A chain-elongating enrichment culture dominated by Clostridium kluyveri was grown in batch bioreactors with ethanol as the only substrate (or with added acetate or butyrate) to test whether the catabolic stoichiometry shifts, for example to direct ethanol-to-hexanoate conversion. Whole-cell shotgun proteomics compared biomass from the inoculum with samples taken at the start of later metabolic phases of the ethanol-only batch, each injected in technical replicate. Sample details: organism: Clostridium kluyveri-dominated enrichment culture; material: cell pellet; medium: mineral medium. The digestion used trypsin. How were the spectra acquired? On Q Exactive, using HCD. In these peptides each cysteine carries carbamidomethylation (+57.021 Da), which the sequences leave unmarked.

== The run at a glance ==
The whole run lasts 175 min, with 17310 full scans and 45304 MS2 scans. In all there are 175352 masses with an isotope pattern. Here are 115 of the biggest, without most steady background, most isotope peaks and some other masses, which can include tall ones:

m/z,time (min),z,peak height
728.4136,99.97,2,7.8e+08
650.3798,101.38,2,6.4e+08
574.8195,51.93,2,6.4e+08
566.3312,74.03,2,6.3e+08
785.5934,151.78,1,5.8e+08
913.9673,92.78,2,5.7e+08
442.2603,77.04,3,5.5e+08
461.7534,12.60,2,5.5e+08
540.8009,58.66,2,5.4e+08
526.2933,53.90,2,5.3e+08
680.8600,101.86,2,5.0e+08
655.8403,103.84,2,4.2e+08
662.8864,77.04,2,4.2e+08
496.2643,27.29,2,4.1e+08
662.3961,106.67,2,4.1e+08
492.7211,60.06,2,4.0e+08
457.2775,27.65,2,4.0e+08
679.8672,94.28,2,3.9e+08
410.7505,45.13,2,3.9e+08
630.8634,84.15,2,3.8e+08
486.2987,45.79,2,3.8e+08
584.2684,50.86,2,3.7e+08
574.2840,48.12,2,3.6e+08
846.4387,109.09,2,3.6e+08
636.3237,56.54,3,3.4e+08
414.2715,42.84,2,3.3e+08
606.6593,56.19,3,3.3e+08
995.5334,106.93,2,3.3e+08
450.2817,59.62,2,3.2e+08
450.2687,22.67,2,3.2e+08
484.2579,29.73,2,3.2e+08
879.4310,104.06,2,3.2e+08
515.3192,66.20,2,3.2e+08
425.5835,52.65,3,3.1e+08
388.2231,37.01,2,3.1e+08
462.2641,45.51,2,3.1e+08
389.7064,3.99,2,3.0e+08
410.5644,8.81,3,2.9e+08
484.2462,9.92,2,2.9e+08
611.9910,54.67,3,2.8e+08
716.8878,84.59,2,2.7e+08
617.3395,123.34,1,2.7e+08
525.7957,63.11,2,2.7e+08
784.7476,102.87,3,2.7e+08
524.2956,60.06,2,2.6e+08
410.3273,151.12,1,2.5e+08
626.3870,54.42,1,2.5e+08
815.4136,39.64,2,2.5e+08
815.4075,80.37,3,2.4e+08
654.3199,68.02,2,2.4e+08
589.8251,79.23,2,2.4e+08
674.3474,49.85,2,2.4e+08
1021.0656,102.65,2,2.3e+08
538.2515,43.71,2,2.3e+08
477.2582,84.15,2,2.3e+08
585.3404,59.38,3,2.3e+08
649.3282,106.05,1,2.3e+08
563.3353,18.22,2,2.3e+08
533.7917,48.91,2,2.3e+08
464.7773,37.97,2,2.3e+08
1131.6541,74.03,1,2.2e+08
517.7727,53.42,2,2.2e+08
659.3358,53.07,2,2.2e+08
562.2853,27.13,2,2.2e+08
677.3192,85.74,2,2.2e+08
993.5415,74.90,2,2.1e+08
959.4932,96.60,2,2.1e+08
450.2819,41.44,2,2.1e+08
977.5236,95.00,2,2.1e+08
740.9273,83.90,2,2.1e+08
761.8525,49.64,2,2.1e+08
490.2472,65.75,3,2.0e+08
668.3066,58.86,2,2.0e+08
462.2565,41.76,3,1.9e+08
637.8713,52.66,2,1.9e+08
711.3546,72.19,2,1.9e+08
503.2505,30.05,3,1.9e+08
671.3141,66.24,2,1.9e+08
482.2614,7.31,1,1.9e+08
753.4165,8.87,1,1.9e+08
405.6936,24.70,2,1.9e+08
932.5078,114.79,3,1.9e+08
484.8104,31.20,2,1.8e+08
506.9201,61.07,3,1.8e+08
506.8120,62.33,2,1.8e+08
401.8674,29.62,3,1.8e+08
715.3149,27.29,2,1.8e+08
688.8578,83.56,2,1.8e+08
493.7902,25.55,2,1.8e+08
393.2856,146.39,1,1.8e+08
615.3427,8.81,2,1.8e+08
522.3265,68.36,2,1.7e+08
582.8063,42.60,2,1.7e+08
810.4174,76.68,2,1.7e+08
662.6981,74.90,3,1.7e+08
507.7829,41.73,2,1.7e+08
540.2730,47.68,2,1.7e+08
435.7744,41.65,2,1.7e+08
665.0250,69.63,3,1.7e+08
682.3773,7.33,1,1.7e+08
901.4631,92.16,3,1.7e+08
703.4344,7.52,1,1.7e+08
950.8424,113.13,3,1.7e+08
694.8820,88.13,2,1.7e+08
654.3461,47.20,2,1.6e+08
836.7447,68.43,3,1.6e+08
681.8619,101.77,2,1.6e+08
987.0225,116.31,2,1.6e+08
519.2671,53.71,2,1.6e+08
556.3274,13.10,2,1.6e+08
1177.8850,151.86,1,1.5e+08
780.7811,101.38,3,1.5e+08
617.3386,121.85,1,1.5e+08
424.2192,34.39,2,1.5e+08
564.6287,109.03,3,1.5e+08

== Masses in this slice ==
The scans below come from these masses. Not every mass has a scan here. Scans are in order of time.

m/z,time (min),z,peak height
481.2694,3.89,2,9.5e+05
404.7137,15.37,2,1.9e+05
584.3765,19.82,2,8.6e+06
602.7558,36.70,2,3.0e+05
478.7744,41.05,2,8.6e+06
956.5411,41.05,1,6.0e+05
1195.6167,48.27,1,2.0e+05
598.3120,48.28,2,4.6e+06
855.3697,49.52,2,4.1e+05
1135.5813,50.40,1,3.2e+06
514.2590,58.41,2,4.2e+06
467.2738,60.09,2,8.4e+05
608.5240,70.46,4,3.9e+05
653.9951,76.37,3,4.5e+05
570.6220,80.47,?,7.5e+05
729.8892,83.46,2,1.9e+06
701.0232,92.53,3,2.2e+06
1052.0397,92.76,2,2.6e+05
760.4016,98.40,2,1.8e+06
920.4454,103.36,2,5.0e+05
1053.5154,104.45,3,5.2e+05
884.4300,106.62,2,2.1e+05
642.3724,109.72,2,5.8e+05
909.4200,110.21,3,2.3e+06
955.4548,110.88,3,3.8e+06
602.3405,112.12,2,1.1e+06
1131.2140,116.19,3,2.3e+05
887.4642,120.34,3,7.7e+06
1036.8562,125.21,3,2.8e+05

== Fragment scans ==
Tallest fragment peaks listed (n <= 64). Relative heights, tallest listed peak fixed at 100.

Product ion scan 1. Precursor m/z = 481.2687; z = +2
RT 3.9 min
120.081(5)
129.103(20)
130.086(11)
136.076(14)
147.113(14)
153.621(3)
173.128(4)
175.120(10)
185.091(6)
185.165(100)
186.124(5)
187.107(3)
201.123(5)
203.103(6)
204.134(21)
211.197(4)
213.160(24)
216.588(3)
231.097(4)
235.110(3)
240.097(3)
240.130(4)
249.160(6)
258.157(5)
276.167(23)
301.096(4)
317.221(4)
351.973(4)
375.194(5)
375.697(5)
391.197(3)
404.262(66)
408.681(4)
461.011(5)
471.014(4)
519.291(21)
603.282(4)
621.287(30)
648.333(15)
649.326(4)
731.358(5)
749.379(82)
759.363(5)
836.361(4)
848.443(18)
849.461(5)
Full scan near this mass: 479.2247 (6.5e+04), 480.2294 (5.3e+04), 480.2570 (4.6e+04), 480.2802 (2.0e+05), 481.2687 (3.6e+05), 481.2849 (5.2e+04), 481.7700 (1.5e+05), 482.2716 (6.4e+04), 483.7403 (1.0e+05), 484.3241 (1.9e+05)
Top candidate: IVTEDTRK (99%)
Assigned peaks:
  185.165 a2
  749.379 y6
  404.262 y3
  213.160 b2
  519.291 y4
  129.103 y1-18
  848.443 y7
  648.333 y5
  147.113 y1
  130.086 y1-17
  203.103 internal TE-28
  201.123 internal VT
  258.157 internal TR
  375.194 y6(2+)
  231.097 internal TE
  173.128 internal VT-28

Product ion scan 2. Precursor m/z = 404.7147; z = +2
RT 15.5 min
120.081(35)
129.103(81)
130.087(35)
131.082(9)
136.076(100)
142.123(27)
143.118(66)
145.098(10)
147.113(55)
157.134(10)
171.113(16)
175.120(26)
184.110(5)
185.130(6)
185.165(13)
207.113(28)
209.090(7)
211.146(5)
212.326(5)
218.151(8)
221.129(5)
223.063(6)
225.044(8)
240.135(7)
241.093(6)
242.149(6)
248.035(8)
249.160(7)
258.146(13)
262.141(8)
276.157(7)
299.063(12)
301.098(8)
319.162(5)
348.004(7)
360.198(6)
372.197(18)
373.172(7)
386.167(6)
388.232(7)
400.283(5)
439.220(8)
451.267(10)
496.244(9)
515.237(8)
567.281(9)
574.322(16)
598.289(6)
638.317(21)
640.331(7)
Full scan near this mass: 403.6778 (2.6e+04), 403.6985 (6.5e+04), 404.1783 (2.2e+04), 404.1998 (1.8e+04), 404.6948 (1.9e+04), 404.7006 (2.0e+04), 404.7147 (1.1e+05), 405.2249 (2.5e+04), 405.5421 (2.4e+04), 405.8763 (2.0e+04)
Top candidate: GIAAGYEK (99%)
Assigned peaks:
  136.076 imm. Y
  129.103 y1-18
  143.118 a2
  147.113 y1
  130.087 y1-17
  638.317 y6
  171.113 b2
  258.146 y2-18
  157.134 internal IA-28
  567.281 y5
  496.244 y4
  439.220 y3
  276.157 y2
  185.130 internal IA
  242.149 b3

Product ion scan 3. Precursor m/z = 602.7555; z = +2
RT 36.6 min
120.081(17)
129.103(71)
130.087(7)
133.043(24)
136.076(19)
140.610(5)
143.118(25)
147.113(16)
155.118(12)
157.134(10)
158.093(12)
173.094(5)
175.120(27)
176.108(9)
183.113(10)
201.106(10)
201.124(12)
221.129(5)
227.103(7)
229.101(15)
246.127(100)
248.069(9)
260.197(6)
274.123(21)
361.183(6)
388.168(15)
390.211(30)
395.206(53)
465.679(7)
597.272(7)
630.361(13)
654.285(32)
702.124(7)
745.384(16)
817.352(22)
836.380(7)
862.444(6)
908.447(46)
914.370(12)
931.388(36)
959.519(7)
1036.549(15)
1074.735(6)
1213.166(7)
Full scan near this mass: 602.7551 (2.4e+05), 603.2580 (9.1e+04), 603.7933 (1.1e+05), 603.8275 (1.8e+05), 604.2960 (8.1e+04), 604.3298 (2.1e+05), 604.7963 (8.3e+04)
Top candidate: CLNYGSDGYR (99%)
Assigned peaks:
  246.127 a2
  395.206 y3
  931.388 y8
  654.285 y6
  175.120 y1
  133.043 a1
  817.352 y7
  274.123 b2
  136.076 imm. Y
  388.168 b3
  914.370 y8-17
  158.093 y1-17
  597.272 y5

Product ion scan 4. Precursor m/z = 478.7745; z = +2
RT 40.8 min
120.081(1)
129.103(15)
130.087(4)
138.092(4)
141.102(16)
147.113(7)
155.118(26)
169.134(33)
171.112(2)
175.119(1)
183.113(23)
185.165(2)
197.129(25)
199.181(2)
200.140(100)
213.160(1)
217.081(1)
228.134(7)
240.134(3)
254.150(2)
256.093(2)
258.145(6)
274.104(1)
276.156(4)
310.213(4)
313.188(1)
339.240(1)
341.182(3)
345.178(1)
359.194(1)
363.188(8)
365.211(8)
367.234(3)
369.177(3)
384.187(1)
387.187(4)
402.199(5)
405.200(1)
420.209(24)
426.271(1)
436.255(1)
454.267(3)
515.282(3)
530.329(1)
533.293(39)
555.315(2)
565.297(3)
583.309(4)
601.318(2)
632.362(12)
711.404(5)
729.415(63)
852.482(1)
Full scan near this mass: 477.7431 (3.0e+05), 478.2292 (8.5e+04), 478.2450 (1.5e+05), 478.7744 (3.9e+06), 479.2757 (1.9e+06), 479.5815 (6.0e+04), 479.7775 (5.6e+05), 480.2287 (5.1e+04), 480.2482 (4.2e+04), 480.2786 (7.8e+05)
Top candidate: NIPVIGSEK (99%)
Assigned peaks:
  200.140 a2
  729.415 y7
  533.293 y5
  169.134 internal PV-28
  197.129 internal PV
  420.209 y4
  129.103 y1-18
  632.362 y6
  363.188 y3
  365.211 y7(2+)
  228.134 b2
  147.113 y1
  258.145 y2-18
  402.199 y4-18
  711.404 y7-18
  310.213 internal IPV
  130.087 y1-17
  387.187 internal IGSE
  583.309 internal PVIGSE
  276.156 y2
  515.282 y5-18
  367.234 internal PVIG
  454.267 internal PVIGS
  185.165 internal VI-28
  171.112 internal IG
  256.093 internal GSE-18
  274.104 internal GSE
  213.160 internal VI
  217.081 internal SE
  345.178 y3-18

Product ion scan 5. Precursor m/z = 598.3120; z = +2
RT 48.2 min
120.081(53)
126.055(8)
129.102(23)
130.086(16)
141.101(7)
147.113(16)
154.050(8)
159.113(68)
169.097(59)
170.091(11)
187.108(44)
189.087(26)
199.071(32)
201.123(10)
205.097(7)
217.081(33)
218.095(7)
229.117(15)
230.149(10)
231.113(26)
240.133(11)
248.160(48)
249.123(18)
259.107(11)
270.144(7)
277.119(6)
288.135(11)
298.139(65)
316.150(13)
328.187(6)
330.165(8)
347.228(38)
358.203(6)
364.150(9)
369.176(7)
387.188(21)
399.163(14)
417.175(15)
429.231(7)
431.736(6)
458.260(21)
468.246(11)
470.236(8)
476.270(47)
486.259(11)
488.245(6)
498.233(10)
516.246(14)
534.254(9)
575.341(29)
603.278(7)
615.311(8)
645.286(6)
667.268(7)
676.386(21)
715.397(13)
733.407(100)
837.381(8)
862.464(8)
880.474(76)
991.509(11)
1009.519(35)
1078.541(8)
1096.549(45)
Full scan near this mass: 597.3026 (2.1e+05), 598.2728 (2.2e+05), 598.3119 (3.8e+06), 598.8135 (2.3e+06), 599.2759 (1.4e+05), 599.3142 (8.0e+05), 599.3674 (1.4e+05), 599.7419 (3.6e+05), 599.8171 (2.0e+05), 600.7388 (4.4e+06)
Top candidate: VSEFGTVEVTK (99%)
Assigned peaks:
  733.407 y7
  880.474 y8
  159.113 a2
  298.139 b3-18
  169.097 b2-18
  120.081 imm. F
  248.160 y2
  476.270 y4
  1096.549 y10
  187.108 b2
  347.228 y3
  1009.519 y9
  217.081 internal SE
  199.071 internal SE-18
  575.341 y5
  189.087 internal SE-28
  129.102 y1-18
  387.188 internal GTVE
  458.260 y4-18
  676.386 y6
  249.123 internal EF-28
  130.086 y1-17
  147.113 y1
  229.117 internal VE
  715.397 y7-18
  316.150 b3
  259.107 internal EF-18
  991.509 y9-18
  201.123 internal TV
  230.149 y2-18
  364.150 internal SEF
  862.464 y8-18
  330.165 internal TVE
  1078.541 y10-18
  205.097 internal FG
  603.278 b6-18
  429.231 internal TVEV
  277.119 internal EF
  328.187 internal VEV
  358.203 y7-18(2+)
  431.736 y8-18(2+)

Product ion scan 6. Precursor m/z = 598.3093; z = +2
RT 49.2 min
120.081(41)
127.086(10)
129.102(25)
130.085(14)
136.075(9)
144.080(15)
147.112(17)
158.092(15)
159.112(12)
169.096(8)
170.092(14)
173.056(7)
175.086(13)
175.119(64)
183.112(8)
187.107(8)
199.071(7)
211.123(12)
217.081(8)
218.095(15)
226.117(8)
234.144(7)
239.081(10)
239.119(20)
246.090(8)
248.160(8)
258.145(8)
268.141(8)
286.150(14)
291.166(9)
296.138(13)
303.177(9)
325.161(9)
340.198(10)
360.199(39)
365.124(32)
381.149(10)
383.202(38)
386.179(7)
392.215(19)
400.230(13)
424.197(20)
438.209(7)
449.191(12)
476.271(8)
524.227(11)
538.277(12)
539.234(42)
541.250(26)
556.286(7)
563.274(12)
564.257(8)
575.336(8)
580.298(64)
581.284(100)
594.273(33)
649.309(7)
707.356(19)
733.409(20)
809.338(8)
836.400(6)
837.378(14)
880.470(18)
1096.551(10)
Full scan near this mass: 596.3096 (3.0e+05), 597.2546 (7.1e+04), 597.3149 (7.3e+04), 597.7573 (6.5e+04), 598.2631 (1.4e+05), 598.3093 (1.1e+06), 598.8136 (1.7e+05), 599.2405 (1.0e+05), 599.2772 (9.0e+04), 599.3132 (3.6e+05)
Same precursor as scan 5. Recurring here: scan 5's b2, y1, y2, y4, y5, y7, y8 and y10.
Top candidate: VSEFGTVEVTK (90%)
Assigned peaks:
  120.081 imm. F
  129.102 y1-18
  733.409 y7
  880.470 y8
  147.112 y1
  130.085 y1-17
  159.112 a2
  1096.551 y10
  476.271 y4
  248.160 y2
  169.096 b2-18
  187.107 b2
  575.336 y5

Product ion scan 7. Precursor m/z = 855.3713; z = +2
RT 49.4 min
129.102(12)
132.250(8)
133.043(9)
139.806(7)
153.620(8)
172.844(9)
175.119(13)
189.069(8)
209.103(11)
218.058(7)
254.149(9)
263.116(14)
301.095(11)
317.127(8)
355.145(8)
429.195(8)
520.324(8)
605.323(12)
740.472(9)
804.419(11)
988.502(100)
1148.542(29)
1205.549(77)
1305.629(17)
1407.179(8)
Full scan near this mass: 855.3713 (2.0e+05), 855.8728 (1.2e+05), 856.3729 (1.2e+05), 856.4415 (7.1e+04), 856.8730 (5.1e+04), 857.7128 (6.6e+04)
Top candidate: GMGCVGCPSAQSETLR (90%)
Assigned peaks:
  988.502 y9
  1205.549 y11
  1148.542 y10
  175.119 y1
  605.323 y5
  804.419 y7
  133.043 imm. C(cam)
  317.127 internal GCV
  189.069 b2
  218.058 internal GC

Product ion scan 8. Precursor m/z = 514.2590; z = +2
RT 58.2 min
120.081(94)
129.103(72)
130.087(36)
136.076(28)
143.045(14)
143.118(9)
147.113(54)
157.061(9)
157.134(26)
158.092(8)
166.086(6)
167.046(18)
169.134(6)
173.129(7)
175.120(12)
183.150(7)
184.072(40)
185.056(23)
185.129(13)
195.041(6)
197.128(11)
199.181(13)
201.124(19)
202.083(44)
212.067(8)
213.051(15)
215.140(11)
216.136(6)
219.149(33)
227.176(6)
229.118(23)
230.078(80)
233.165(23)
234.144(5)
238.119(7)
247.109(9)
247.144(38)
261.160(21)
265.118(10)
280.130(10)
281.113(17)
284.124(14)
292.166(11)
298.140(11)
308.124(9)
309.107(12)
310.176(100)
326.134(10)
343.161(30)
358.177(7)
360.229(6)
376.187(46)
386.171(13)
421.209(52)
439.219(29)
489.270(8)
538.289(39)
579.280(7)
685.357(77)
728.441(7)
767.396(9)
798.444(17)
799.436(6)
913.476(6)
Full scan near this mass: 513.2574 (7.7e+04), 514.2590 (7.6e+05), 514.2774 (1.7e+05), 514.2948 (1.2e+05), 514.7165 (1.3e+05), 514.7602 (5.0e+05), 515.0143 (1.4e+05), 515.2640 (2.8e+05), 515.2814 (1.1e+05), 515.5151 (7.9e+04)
Top candidate: NDIFVEYK (99%)
Assigned peaks:
  310.176 y2
  120.081 imm. F
  230.078 b2
  685.357 y5
  129.103 y1-18
  147.113 y1
  421.209 y3-18
  376.187 internal DIF
  202.083 a2
  538.289 y4
  247.144 internal FV
  130.087 y1-17
  219.149 internal FV-28
  343.161 b3
  439.219 y3
  136.076 imm. Y
  233.165 internal IF-28
  229.118 internal DI
  261.160 internal IF
  201.124 internal DI-28
  798.444 y6
  213.051 b2-17
  292.166 y2-18
  326.134 b3-17
  212.067 b2-18
  489.270 internal IFVE
  360.229 internal IFV
  913.476 y7

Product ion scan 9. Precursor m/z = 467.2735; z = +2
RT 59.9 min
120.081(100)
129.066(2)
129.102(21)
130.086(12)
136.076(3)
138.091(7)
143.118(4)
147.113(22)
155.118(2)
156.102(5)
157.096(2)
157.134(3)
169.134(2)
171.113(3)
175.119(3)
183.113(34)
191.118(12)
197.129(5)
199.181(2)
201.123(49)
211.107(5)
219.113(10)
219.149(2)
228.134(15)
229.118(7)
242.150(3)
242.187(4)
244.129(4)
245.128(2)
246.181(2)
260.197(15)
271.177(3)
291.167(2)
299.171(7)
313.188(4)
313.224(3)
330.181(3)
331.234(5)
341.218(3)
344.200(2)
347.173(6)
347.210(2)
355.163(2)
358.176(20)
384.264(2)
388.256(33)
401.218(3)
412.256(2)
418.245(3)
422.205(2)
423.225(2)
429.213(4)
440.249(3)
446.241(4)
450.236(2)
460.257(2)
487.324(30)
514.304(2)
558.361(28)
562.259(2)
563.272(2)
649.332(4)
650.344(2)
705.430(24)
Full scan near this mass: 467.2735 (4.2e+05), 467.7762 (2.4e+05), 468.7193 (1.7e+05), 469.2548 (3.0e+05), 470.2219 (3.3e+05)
Top candidate: EVFAVGALK (99%)
Assigned peaks:
  120.081 imm. F
  201.123 a2
  388.256 y4
  487.324 y5
  558.361 y6
  705.430 y7
  147.113 y1
  129.102 y1-18
  358.176 b3-18
  260.197 y2
  228.134 internal AVG
  130.086 y1-17
  191.118 internal FA-28
  219.113 internal FA
  299.171 internal AVGA
  229.118 b2
  211.107 b2-18
  331.234 y3
  429.213 b4-18
  242.187 y2-18
  143.118 internal AV-28
  242.150 internal GAL
  171.113 internal AV
  313.224 y3-18
  341.218 internal VGAL
  157.096 internal VG
  129.066 internal GA

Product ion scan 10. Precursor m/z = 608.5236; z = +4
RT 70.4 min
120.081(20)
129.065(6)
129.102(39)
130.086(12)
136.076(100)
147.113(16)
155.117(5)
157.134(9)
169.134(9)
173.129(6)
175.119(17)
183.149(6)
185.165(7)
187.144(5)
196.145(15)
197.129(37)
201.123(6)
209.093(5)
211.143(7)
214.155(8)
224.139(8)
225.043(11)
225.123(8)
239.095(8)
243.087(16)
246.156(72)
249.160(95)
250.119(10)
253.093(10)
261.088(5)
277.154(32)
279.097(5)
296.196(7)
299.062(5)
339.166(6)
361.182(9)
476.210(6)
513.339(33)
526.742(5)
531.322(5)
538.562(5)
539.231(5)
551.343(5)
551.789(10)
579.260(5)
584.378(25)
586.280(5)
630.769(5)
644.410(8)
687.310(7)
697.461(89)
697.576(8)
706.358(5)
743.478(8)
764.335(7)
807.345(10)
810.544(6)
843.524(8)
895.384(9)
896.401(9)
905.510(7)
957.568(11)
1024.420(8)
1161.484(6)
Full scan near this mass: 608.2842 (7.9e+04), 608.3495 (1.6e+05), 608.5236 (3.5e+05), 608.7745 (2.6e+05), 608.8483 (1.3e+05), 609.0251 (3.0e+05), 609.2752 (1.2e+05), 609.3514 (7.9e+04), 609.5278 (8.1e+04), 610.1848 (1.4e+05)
Top candidate: QLNYDAIHDTVHEMCKDDAR (75%)
Assigned peaks:
  136.076 imm. Y
  246.156 y2
  175.119 y1
  807.345 y13(2+)
  361.182 y3
  895.384 y7
  225.123 b2-17
  1024.420 y8
  224.139 b2-18
  214.155 a2
  764.335 y6
  687.310 b6-18
  339.166 b3-17
  476.210 y4
  1161.484 y9
  586.280 b10(2+)
  526.742 b9-18(2+)
  538.562 y13(3+)
  630.769 y10(2+)

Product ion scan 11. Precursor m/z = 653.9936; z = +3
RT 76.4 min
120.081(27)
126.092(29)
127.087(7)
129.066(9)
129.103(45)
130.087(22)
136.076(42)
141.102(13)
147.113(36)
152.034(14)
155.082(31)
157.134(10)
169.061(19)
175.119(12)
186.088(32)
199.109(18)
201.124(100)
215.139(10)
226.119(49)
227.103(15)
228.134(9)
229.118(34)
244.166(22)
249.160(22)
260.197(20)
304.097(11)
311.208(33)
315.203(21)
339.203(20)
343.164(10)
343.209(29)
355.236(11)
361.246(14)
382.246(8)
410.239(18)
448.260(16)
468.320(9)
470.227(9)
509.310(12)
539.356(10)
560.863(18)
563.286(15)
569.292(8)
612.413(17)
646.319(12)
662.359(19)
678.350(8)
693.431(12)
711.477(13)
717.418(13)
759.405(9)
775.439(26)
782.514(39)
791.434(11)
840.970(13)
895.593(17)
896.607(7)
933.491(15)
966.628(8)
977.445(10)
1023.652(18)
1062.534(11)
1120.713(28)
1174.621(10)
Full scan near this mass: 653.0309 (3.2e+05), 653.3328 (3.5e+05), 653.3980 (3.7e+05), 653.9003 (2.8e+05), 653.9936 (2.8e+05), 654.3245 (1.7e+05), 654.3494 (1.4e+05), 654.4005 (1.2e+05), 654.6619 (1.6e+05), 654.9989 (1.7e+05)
Top candidate: DLTPEKDVESEENLTLK (90%)
Assigned peaks:
  201.124 a2
  129.103 y1-18
  147.113 y1
  229.118 b2
  130.087 y1-17
  260.197 y2
  933.491 y8
  361.246 y3
  717.418 y6
  1062.534 y9
  470.227 internal PEKD
  569.292 internal PEKDV

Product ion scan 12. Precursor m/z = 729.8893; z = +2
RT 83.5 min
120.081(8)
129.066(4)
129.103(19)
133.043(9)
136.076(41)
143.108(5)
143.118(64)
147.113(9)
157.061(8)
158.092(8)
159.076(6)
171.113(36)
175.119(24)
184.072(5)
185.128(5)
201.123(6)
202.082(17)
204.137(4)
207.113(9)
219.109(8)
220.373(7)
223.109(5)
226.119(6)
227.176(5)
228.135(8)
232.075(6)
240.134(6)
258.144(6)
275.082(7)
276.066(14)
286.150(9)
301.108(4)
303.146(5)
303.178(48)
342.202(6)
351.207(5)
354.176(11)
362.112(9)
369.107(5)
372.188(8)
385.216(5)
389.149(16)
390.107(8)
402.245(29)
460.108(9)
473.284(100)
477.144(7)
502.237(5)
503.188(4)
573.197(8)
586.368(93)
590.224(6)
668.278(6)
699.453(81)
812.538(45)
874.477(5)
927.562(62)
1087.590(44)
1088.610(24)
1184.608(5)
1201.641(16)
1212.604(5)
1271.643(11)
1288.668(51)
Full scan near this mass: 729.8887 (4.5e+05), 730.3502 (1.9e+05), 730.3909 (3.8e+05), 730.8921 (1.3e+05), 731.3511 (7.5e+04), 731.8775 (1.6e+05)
Top candidate: AVSNCDLLIAVGAR (99%)
Assigned peaks:
  473.284 y5
  586.368 y6
  699.453 y7
  143.118 a2
  927.562 y9
  1288.668 y12
  303.178 y3
  812.538 y8
  1087.590 y10
  171.113 b2
  402.245 y4
  175.119 y1
  202.082 internal SN
  1201.641 y11
  389.149 internal CDL
  276.066 internal CD
  1271.643 y12-17
  354.176 b4-18
  362.112 internal SNC
  286.150 y3-17
  133.043 imm. C(cam)
  390.107 internal NCD
  228.135 internal AVG
  372.188 b4
  158.092 y1-17
  477.144 internal SNCD
  275.082 internal NC
  258.144 b3
  342.202 internal DLL
  240.134 b3-18
  1184.608 y11-17
  502.237 internal CDLL
  227.176 internal LL
  385.216 y4-17
  184.072 internal SN-18
  185.128 internal IA
  129.066 internal GA

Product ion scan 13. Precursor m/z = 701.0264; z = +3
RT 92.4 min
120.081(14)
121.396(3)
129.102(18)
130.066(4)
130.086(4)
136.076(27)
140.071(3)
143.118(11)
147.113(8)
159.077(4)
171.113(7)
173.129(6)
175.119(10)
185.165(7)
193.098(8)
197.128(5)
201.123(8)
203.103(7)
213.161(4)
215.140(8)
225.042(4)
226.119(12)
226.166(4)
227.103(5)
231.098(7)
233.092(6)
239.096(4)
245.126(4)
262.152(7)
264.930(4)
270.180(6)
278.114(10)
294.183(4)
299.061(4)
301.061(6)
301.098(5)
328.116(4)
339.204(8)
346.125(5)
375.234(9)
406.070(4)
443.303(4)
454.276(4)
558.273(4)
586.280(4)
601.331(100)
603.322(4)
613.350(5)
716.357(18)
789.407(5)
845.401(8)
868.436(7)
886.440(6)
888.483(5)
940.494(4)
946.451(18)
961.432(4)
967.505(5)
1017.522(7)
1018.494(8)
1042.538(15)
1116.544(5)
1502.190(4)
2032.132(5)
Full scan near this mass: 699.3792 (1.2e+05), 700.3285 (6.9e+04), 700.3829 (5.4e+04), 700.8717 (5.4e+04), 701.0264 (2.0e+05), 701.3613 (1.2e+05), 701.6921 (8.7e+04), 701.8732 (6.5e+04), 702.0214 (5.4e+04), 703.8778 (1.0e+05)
Top candidate: GYNIHSLTVGITEDPEISR (99%)
Assigned peaks:
  601.331 y5
  136.076 imm. Y
  946.451 y8
  716.357 y6
  1042.538 b10
  143.118 internal GI-28
  278.114 internal YN
  175.119 y1
  375.234 y3
  193.098 a2
  201.123 internal SL
  845.401 y7
  215.140 internal LT
  171.113 internal GI
  868.436 b8-18
  262.152 y2
  203.103 internal TE-28
  231.098 internal TE
  173.129 internal SL-28
  270.180 internal VGI
  886.440 b8
  346.125 internal TED
  227.103 internal PE
  1116.544 y10
  967.505 b9-18
  197.128 internal LT-18
  245.126 y2-17
  328.116 internal TED-18

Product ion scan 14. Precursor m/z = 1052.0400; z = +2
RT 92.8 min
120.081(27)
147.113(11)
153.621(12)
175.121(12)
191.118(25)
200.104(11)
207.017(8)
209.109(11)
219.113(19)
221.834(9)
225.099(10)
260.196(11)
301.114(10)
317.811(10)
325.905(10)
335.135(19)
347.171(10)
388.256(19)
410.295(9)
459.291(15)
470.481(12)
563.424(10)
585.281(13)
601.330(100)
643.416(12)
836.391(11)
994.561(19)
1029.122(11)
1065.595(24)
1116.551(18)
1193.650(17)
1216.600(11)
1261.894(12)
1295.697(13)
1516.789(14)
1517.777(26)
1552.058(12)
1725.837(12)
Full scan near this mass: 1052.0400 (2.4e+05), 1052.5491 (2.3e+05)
Top candidate: GYNIHSLTVGITEDPEISR selected as M+2 (85%)
Assigned peaks:
  601.330 y5
  335.135 b3
  1116.551 y10
  1516.789 y14
  585.281 b5
  175.121 y1

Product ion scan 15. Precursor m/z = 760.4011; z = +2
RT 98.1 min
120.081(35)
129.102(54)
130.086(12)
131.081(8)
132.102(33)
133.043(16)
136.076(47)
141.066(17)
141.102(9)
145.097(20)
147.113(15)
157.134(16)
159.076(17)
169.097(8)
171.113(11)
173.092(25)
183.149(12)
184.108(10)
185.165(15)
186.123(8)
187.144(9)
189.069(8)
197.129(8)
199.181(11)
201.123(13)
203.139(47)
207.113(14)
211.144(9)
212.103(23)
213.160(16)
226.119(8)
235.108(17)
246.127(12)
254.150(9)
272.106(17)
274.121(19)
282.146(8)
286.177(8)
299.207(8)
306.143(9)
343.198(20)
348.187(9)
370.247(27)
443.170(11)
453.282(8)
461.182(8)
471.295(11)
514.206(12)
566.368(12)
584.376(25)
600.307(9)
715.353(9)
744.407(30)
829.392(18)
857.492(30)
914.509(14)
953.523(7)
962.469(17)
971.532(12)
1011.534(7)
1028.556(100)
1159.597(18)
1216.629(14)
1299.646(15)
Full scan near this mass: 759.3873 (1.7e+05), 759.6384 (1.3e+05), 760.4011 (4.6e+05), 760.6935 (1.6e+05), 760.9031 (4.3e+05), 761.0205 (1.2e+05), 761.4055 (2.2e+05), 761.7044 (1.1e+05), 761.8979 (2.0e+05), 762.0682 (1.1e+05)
Top candidate: KGLATLCIGGGMGTAL (99%)
Assigned peaks:
  1028.556 b11
  203.139 y2
  132.102 y1
  744.407 b7
  857.492 b8
  370.247 b4
  173.092 internal AT
  584.376 b6
  343.198 y4-18
  145.097 internal AT-28
  274.121 internal LC
  1159.597 b12
  159.076 internal GT
  141.066 internal GT-18
  133.043 imm. C(cam)
  1299.646 b14-18
  1216.629 b13
  914.509 b9
  971.532 b10
  246.127 internal LC-28
  566.368 b6-18
  471.295 b5
  171.113 internal GL
  600.307 b13-17(2+)
  189.069 internal GM
  286.177 y3-18
  453.282 b5-18
  131.081 internal GT-28
  186.123 b2
  299.207 b3
  169.097 b2-17
  953.523 b10-18
  1011.534 b11-17

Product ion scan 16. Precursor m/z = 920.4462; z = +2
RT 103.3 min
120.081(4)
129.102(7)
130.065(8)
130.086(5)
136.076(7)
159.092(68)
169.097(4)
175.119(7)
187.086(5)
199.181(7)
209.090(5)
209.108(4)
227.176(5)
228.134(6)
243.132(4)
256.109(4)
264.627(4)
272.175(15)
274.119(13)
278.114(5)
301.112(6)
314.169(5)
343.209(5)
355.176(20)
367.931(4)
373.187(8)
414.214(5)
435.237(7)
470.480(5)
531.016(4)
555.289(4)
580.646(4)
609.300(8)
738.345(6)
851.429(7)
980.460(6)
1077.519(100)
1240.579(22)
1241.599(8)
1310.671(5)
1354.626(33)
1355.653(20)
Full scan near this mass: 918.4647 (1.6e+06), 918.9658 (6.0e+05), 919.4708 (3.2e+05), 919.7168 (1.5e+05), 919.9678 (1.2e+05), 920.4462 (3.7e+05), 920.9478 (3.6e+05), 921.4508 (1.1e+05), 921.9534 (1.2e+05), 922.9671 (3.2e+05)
Top candidate: VSWINYPELESSPYR (99%)
Assigned peaks:
  1077.519 y9
  159.092 imm. W
  1354.626 y11
  1240.579 y10
  355.176 b3-18
  274.119 internal SW
  609.300 y5
  373.187 b3
  435.237 y3
  136.076 imm. Y
  851.429 y7
  175.119 y1
  228.134 internal IN
  980.460 y8
  738.345 y6
  414.214 internal WIN
  278.114 internal NY
  256.109 internal SW-18
  169.097 b2-18
  243.132 internal EL

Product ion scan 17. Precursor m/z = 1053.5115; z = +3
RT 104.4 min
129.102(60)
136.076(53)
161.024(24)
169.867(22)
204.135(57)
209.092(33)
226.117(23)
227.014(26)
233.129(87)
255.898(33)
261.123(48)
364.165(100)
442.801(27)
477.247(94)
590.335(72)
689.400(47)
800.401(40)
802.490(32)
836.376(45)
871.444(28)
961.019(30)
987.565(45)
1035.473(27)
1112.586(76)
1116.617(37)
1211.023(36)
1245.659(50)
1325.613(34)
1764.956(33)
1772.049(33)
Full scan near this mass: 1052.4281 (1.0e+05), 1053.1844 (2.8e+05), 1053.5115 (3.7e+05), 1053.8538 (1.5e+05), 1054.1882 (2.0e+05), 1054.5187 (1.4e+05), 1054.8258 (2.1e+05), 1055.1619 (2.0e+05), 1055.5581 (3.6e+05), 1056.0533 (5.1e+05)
Top candidate: ISNSN[Deamidated]LSINHEDNTPYIEEANLVIICGK (30%); alternatively ISNSNLSIN[Deamidated]HEDNTPYIEEANLVIICGK (30%); alternatively ISN[Deamidated]SNLSINHEDNTPYIEEANLVIICGK (20%); alternatively ISNSNLSINHEDN[Deamidated]TPYIEEANLVIICGK (5%)
Assigned peaks (first sequence):
  364.165 y3
  477.247 y4
  233.129 internal PY-28
  590.335 y5
  129.102 y1-18
  204.135 y2
  136.076 imm. Y
  1245.659 y11
  261.123 internal PY
  689.400 y6
  987.565 y9
  1116.617 y10
  1325.613 b12
  802.490 y7

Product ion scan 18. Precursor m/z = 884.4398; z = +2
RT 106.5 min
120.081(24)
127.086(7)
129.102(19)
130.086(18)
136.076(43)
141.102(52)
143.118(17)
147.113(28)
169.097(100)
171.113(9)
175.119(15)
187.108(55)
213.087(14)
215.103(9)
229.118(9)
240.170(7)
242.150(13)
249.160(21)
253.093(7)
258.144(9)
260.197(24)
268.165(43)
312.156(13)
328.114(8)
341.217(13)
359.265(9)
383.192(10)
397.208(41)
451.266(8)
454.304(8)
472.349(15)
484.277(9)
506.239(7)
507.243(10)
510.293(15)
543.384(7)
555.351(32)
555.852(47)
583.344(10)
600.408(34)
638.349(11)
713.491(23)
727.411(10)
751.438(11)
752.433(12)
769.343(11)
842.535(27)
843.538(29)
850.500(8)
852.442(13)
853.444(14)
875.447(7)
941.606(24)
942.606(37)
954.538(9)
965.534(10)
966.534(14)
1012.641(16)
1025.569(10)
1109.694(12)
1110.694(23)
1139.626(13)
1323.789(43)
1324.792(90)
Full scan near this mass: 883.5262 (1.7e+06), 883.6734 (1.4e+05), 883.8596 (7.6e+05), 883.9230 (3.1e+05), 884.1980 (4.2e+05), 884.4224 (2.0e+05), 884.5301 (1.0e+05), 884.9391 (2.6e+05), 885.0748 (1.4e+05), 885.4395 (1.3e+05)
Top candidate: GIDPDMNANLYILYR (90%)
Assigned peaks:
  136.076 imm. Y
  143.118 a2
  175.119 y1
  1139.626 y9
  727.411 y5
  383.192 b4
  1025.569 y8
  171.113 b2
  954.538 y7
  258.144 a3
  451.266 y3
  875.447 p-18(2+)

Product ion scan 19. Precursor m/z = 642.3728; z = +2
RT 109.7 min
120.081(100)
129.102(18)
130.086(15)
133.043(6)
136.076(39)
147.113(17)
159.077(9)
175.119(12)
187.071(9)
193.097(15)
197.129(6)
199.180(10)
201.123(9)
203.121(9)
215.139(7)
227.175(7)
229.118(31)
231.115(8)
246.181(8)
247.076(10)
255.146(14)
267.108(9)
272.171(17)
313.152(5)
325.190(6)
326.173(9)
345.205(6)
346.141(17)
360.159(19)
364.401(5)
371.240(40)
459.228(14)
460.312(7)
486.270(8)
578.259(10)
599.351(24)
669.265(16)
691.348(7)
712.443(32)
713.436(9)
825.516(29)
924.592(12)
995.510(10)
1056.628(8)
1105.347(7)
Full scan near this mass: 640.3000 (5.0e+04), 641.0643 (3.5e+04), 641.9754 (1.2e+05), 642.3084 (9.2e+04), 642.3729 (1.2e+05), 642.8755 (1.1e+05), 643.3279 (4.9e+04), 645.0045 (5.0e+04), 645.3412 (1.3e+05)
Top candidate: IDMVLLIDVPR (99%)
Assigned peaks:
  371.240 y3
  712.443 y6
  229.118 b2
  825.516 y7
  599.351 y5
  360.159 b3
  346.141 internal DMV
  272.171 y2
  255.146 y2-17
  459.228 b4
  175.119 y1
  924.592 y8
  201.123 a2
  486.270 y4

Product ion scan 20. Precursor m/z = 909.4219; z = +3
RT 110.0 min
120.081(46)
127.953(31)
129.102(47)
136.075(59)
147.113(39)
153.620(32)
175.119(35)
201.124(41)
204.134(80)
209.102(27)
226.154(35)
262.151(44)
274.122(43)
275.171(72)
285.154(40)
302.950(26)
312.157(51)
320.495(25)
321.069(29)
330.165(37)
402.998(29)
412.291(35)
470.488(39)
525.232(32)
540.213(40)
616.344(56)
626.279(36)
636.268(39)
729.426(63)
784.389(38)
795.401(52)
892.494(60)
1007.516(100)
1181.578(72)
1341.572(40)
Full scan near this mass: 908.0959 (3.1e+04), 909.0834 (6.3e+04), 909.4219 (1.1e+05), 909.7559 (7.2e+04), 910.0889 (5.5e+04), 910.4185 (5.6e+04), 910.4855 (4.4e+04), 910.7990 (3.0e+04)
Top candidate: EQNEGLIICCDEGSIDYLNNLAGK selected as M+1 (90%)
Assigned peaks:
  1007.516 y9
  204.134 y2
  275.171 y3
  729.426 y7
  892.494 y8
  136.075 imm. Y
  616.344 y6
  129.102 y1-18
  540.213 b5-18
  147.113 y1
  784.389 b7

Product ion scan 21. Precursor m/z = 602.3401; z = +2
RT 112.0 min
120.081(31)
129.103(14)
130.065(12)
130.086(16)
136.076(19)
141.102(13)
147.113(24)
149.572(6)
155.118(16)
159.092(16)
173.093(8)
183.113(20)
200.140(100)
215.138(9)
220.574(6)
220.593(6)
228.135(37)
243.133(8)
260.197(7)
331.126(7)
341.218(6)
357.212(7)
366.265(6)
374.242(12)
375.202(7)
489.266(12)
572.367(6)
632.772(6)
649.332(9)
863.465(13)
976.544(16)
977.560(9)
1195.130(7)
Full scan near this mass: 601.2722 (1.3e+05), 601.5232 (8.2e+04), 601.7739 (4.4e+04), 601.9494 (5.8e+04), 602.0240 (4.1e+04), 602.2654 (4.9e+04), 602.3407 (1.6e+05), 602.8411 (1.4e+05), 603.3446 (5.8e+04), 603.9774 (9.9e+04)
Top candidate: NILNFIDNLK (99%)
Assigned peaks:
  200.140 a2
  228.135 b2
  120.081 imm. F
  147.113 y1
  976.544 y8
  130.086 y1-17
  129.103 y1-18
  863.465 y7
  489.266 y4
  374.242 y3
  375.202 internal LNF
  357.212 y3-17
  260.197 y2
  341.218 b3

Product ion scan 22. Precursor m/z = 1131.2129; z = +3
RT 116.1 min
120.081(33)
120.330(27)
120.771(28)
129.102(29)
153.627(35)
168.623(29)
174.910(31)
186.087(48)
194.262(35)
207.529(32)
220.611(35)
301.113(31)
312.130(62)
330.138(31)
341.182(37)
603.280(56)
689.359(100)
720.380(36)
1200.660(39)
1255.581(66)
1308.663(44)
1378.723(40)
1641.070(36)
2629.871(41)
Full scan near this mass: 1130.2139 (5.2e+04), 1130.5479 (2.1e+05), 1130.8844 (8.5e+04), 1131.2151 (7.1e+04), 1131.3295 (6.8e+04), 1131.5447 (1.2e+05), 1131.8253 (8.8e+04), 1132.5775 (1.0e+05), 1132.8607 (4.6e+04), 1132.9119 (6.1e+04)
Top candidate: NAGSIFLGDFSPEPLGDYMAGPN[Deamidated]HVLPTSGTAR selected as M+2 (50%); alternatively NAGSIFLGDFSPEPLGDYMAGPNHVLPTSGTAR selected as M+3 (10%)
Deamidation and a 13C precursor both add about 1 Da.
Assigned peaks (first sequence):
  689.359 y7
  312.130 b4-18
  186.087 b2
  1378.723 y14
  120.081 imm. F
  330.138 b4

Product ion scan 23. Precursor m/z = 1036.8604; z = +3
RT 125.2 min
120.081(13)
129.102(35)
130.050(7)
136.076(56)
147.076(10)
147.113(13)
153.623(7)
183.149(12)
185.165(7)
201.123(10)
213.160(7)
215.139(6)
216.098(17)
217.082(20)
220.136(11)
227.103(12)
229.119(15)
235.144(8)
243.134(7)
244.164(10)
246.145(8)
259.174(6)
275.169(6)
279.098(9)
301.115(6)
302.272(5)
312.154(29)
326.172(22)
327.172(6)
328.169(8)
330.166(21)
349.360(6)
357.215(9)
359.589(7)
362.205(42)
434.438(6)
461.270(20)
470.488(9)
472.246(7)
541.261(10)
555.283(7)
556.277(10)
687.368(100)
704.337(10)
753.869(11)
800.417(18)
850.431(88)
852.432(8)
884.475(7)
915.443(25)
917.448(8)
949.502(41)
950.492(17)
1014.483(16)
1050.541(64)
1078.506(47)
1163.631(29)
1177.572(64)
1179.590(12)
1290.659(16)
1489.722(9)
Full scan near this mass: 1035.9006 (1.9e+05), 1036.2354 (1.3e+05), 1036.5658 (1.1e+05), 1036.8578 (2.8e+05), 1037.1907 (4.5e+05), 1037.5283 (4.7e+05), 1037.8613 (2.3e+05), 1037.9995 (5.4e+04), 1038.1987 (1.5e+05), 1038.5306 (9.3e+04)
Top candidate: KIDDTNIDYVIDTM[Oxidation]LTVYPEVSQKYK selected as M+1 (85%)
Assigned peaks:
  1177.572 b10
  136.076 imm. Y
  1078.506 b9
  129.102 y1-18
  312.154 internal IDT-18
  915.443 b8
  326.172 internal PEV
  330.166 internal IDT
  800.417 b7
  1290.659 b11
  147.113 y1
  753.869 b13(2+)
  541.261 internal PEVSQ
  147.076 y2-17(2+)
  357.215 b3
  1489.722 b13-17
  472.246 b4
  555.283 b5-18

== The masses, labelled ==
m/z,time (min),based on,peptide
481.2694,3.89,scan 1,IVTEDTRK
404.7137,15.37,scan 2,GIAAGYEK
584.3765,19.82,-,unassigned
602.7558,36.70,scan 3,CLNYGSDGYR
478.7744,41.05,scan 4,NIPVIGSEK
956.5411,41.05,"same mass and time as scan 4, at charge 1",NIPVIGSEK
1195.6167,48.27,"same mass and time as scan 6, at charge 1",VSEFGTVEVTK
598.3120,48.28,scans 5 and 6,VSEFGTVEVTK
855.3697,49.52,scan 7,GMGCVGCPSAQSETLR
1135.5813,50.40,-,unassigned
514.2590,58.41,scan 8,NDIFVEYK
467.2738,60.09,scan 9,EVFAVGALK
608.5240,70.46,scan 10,QLNYDAIHDTVHEMCKDDAR (uncertain)
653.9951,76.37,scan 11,DLTPEKDVESEENLTLK
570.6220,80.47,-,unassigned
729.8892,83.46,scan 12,AVSNCDLLIAVGAR
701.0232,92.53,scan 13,GYNIHSLTVGITEDPEISR
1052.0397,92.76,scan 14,GYNIHSLTVGITEDPEISR selected as M+2
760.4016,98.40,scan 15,KGLATLCIGGGMGTAL
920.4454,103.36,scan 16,VSWINYPELESSPYR
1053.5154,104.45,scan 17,ISNSN[Deamidated]LSINHEDNTPYIEEANLVIICGK (uncertain)
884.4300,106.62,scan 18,GIDPDMNANLYILYR
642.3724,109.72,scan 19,IDMVLLIDVPR
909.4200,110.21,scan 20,EQNEGLIICCDEGSIDYLNNLAGK selected as M+1
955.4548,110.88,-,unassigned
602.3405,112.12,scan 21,NILNFIDNLK
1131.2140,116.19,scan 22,NAGSIFLGDFSPEPLGDYMAGPN[Deamidated]HVLPTSGTAR selected as M+2 (uncertain)
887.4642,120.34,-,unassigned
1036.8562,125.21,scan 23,KIDDTNIDYVIDTM[Oxidation]LTVYPEVSQKYK selected as M+1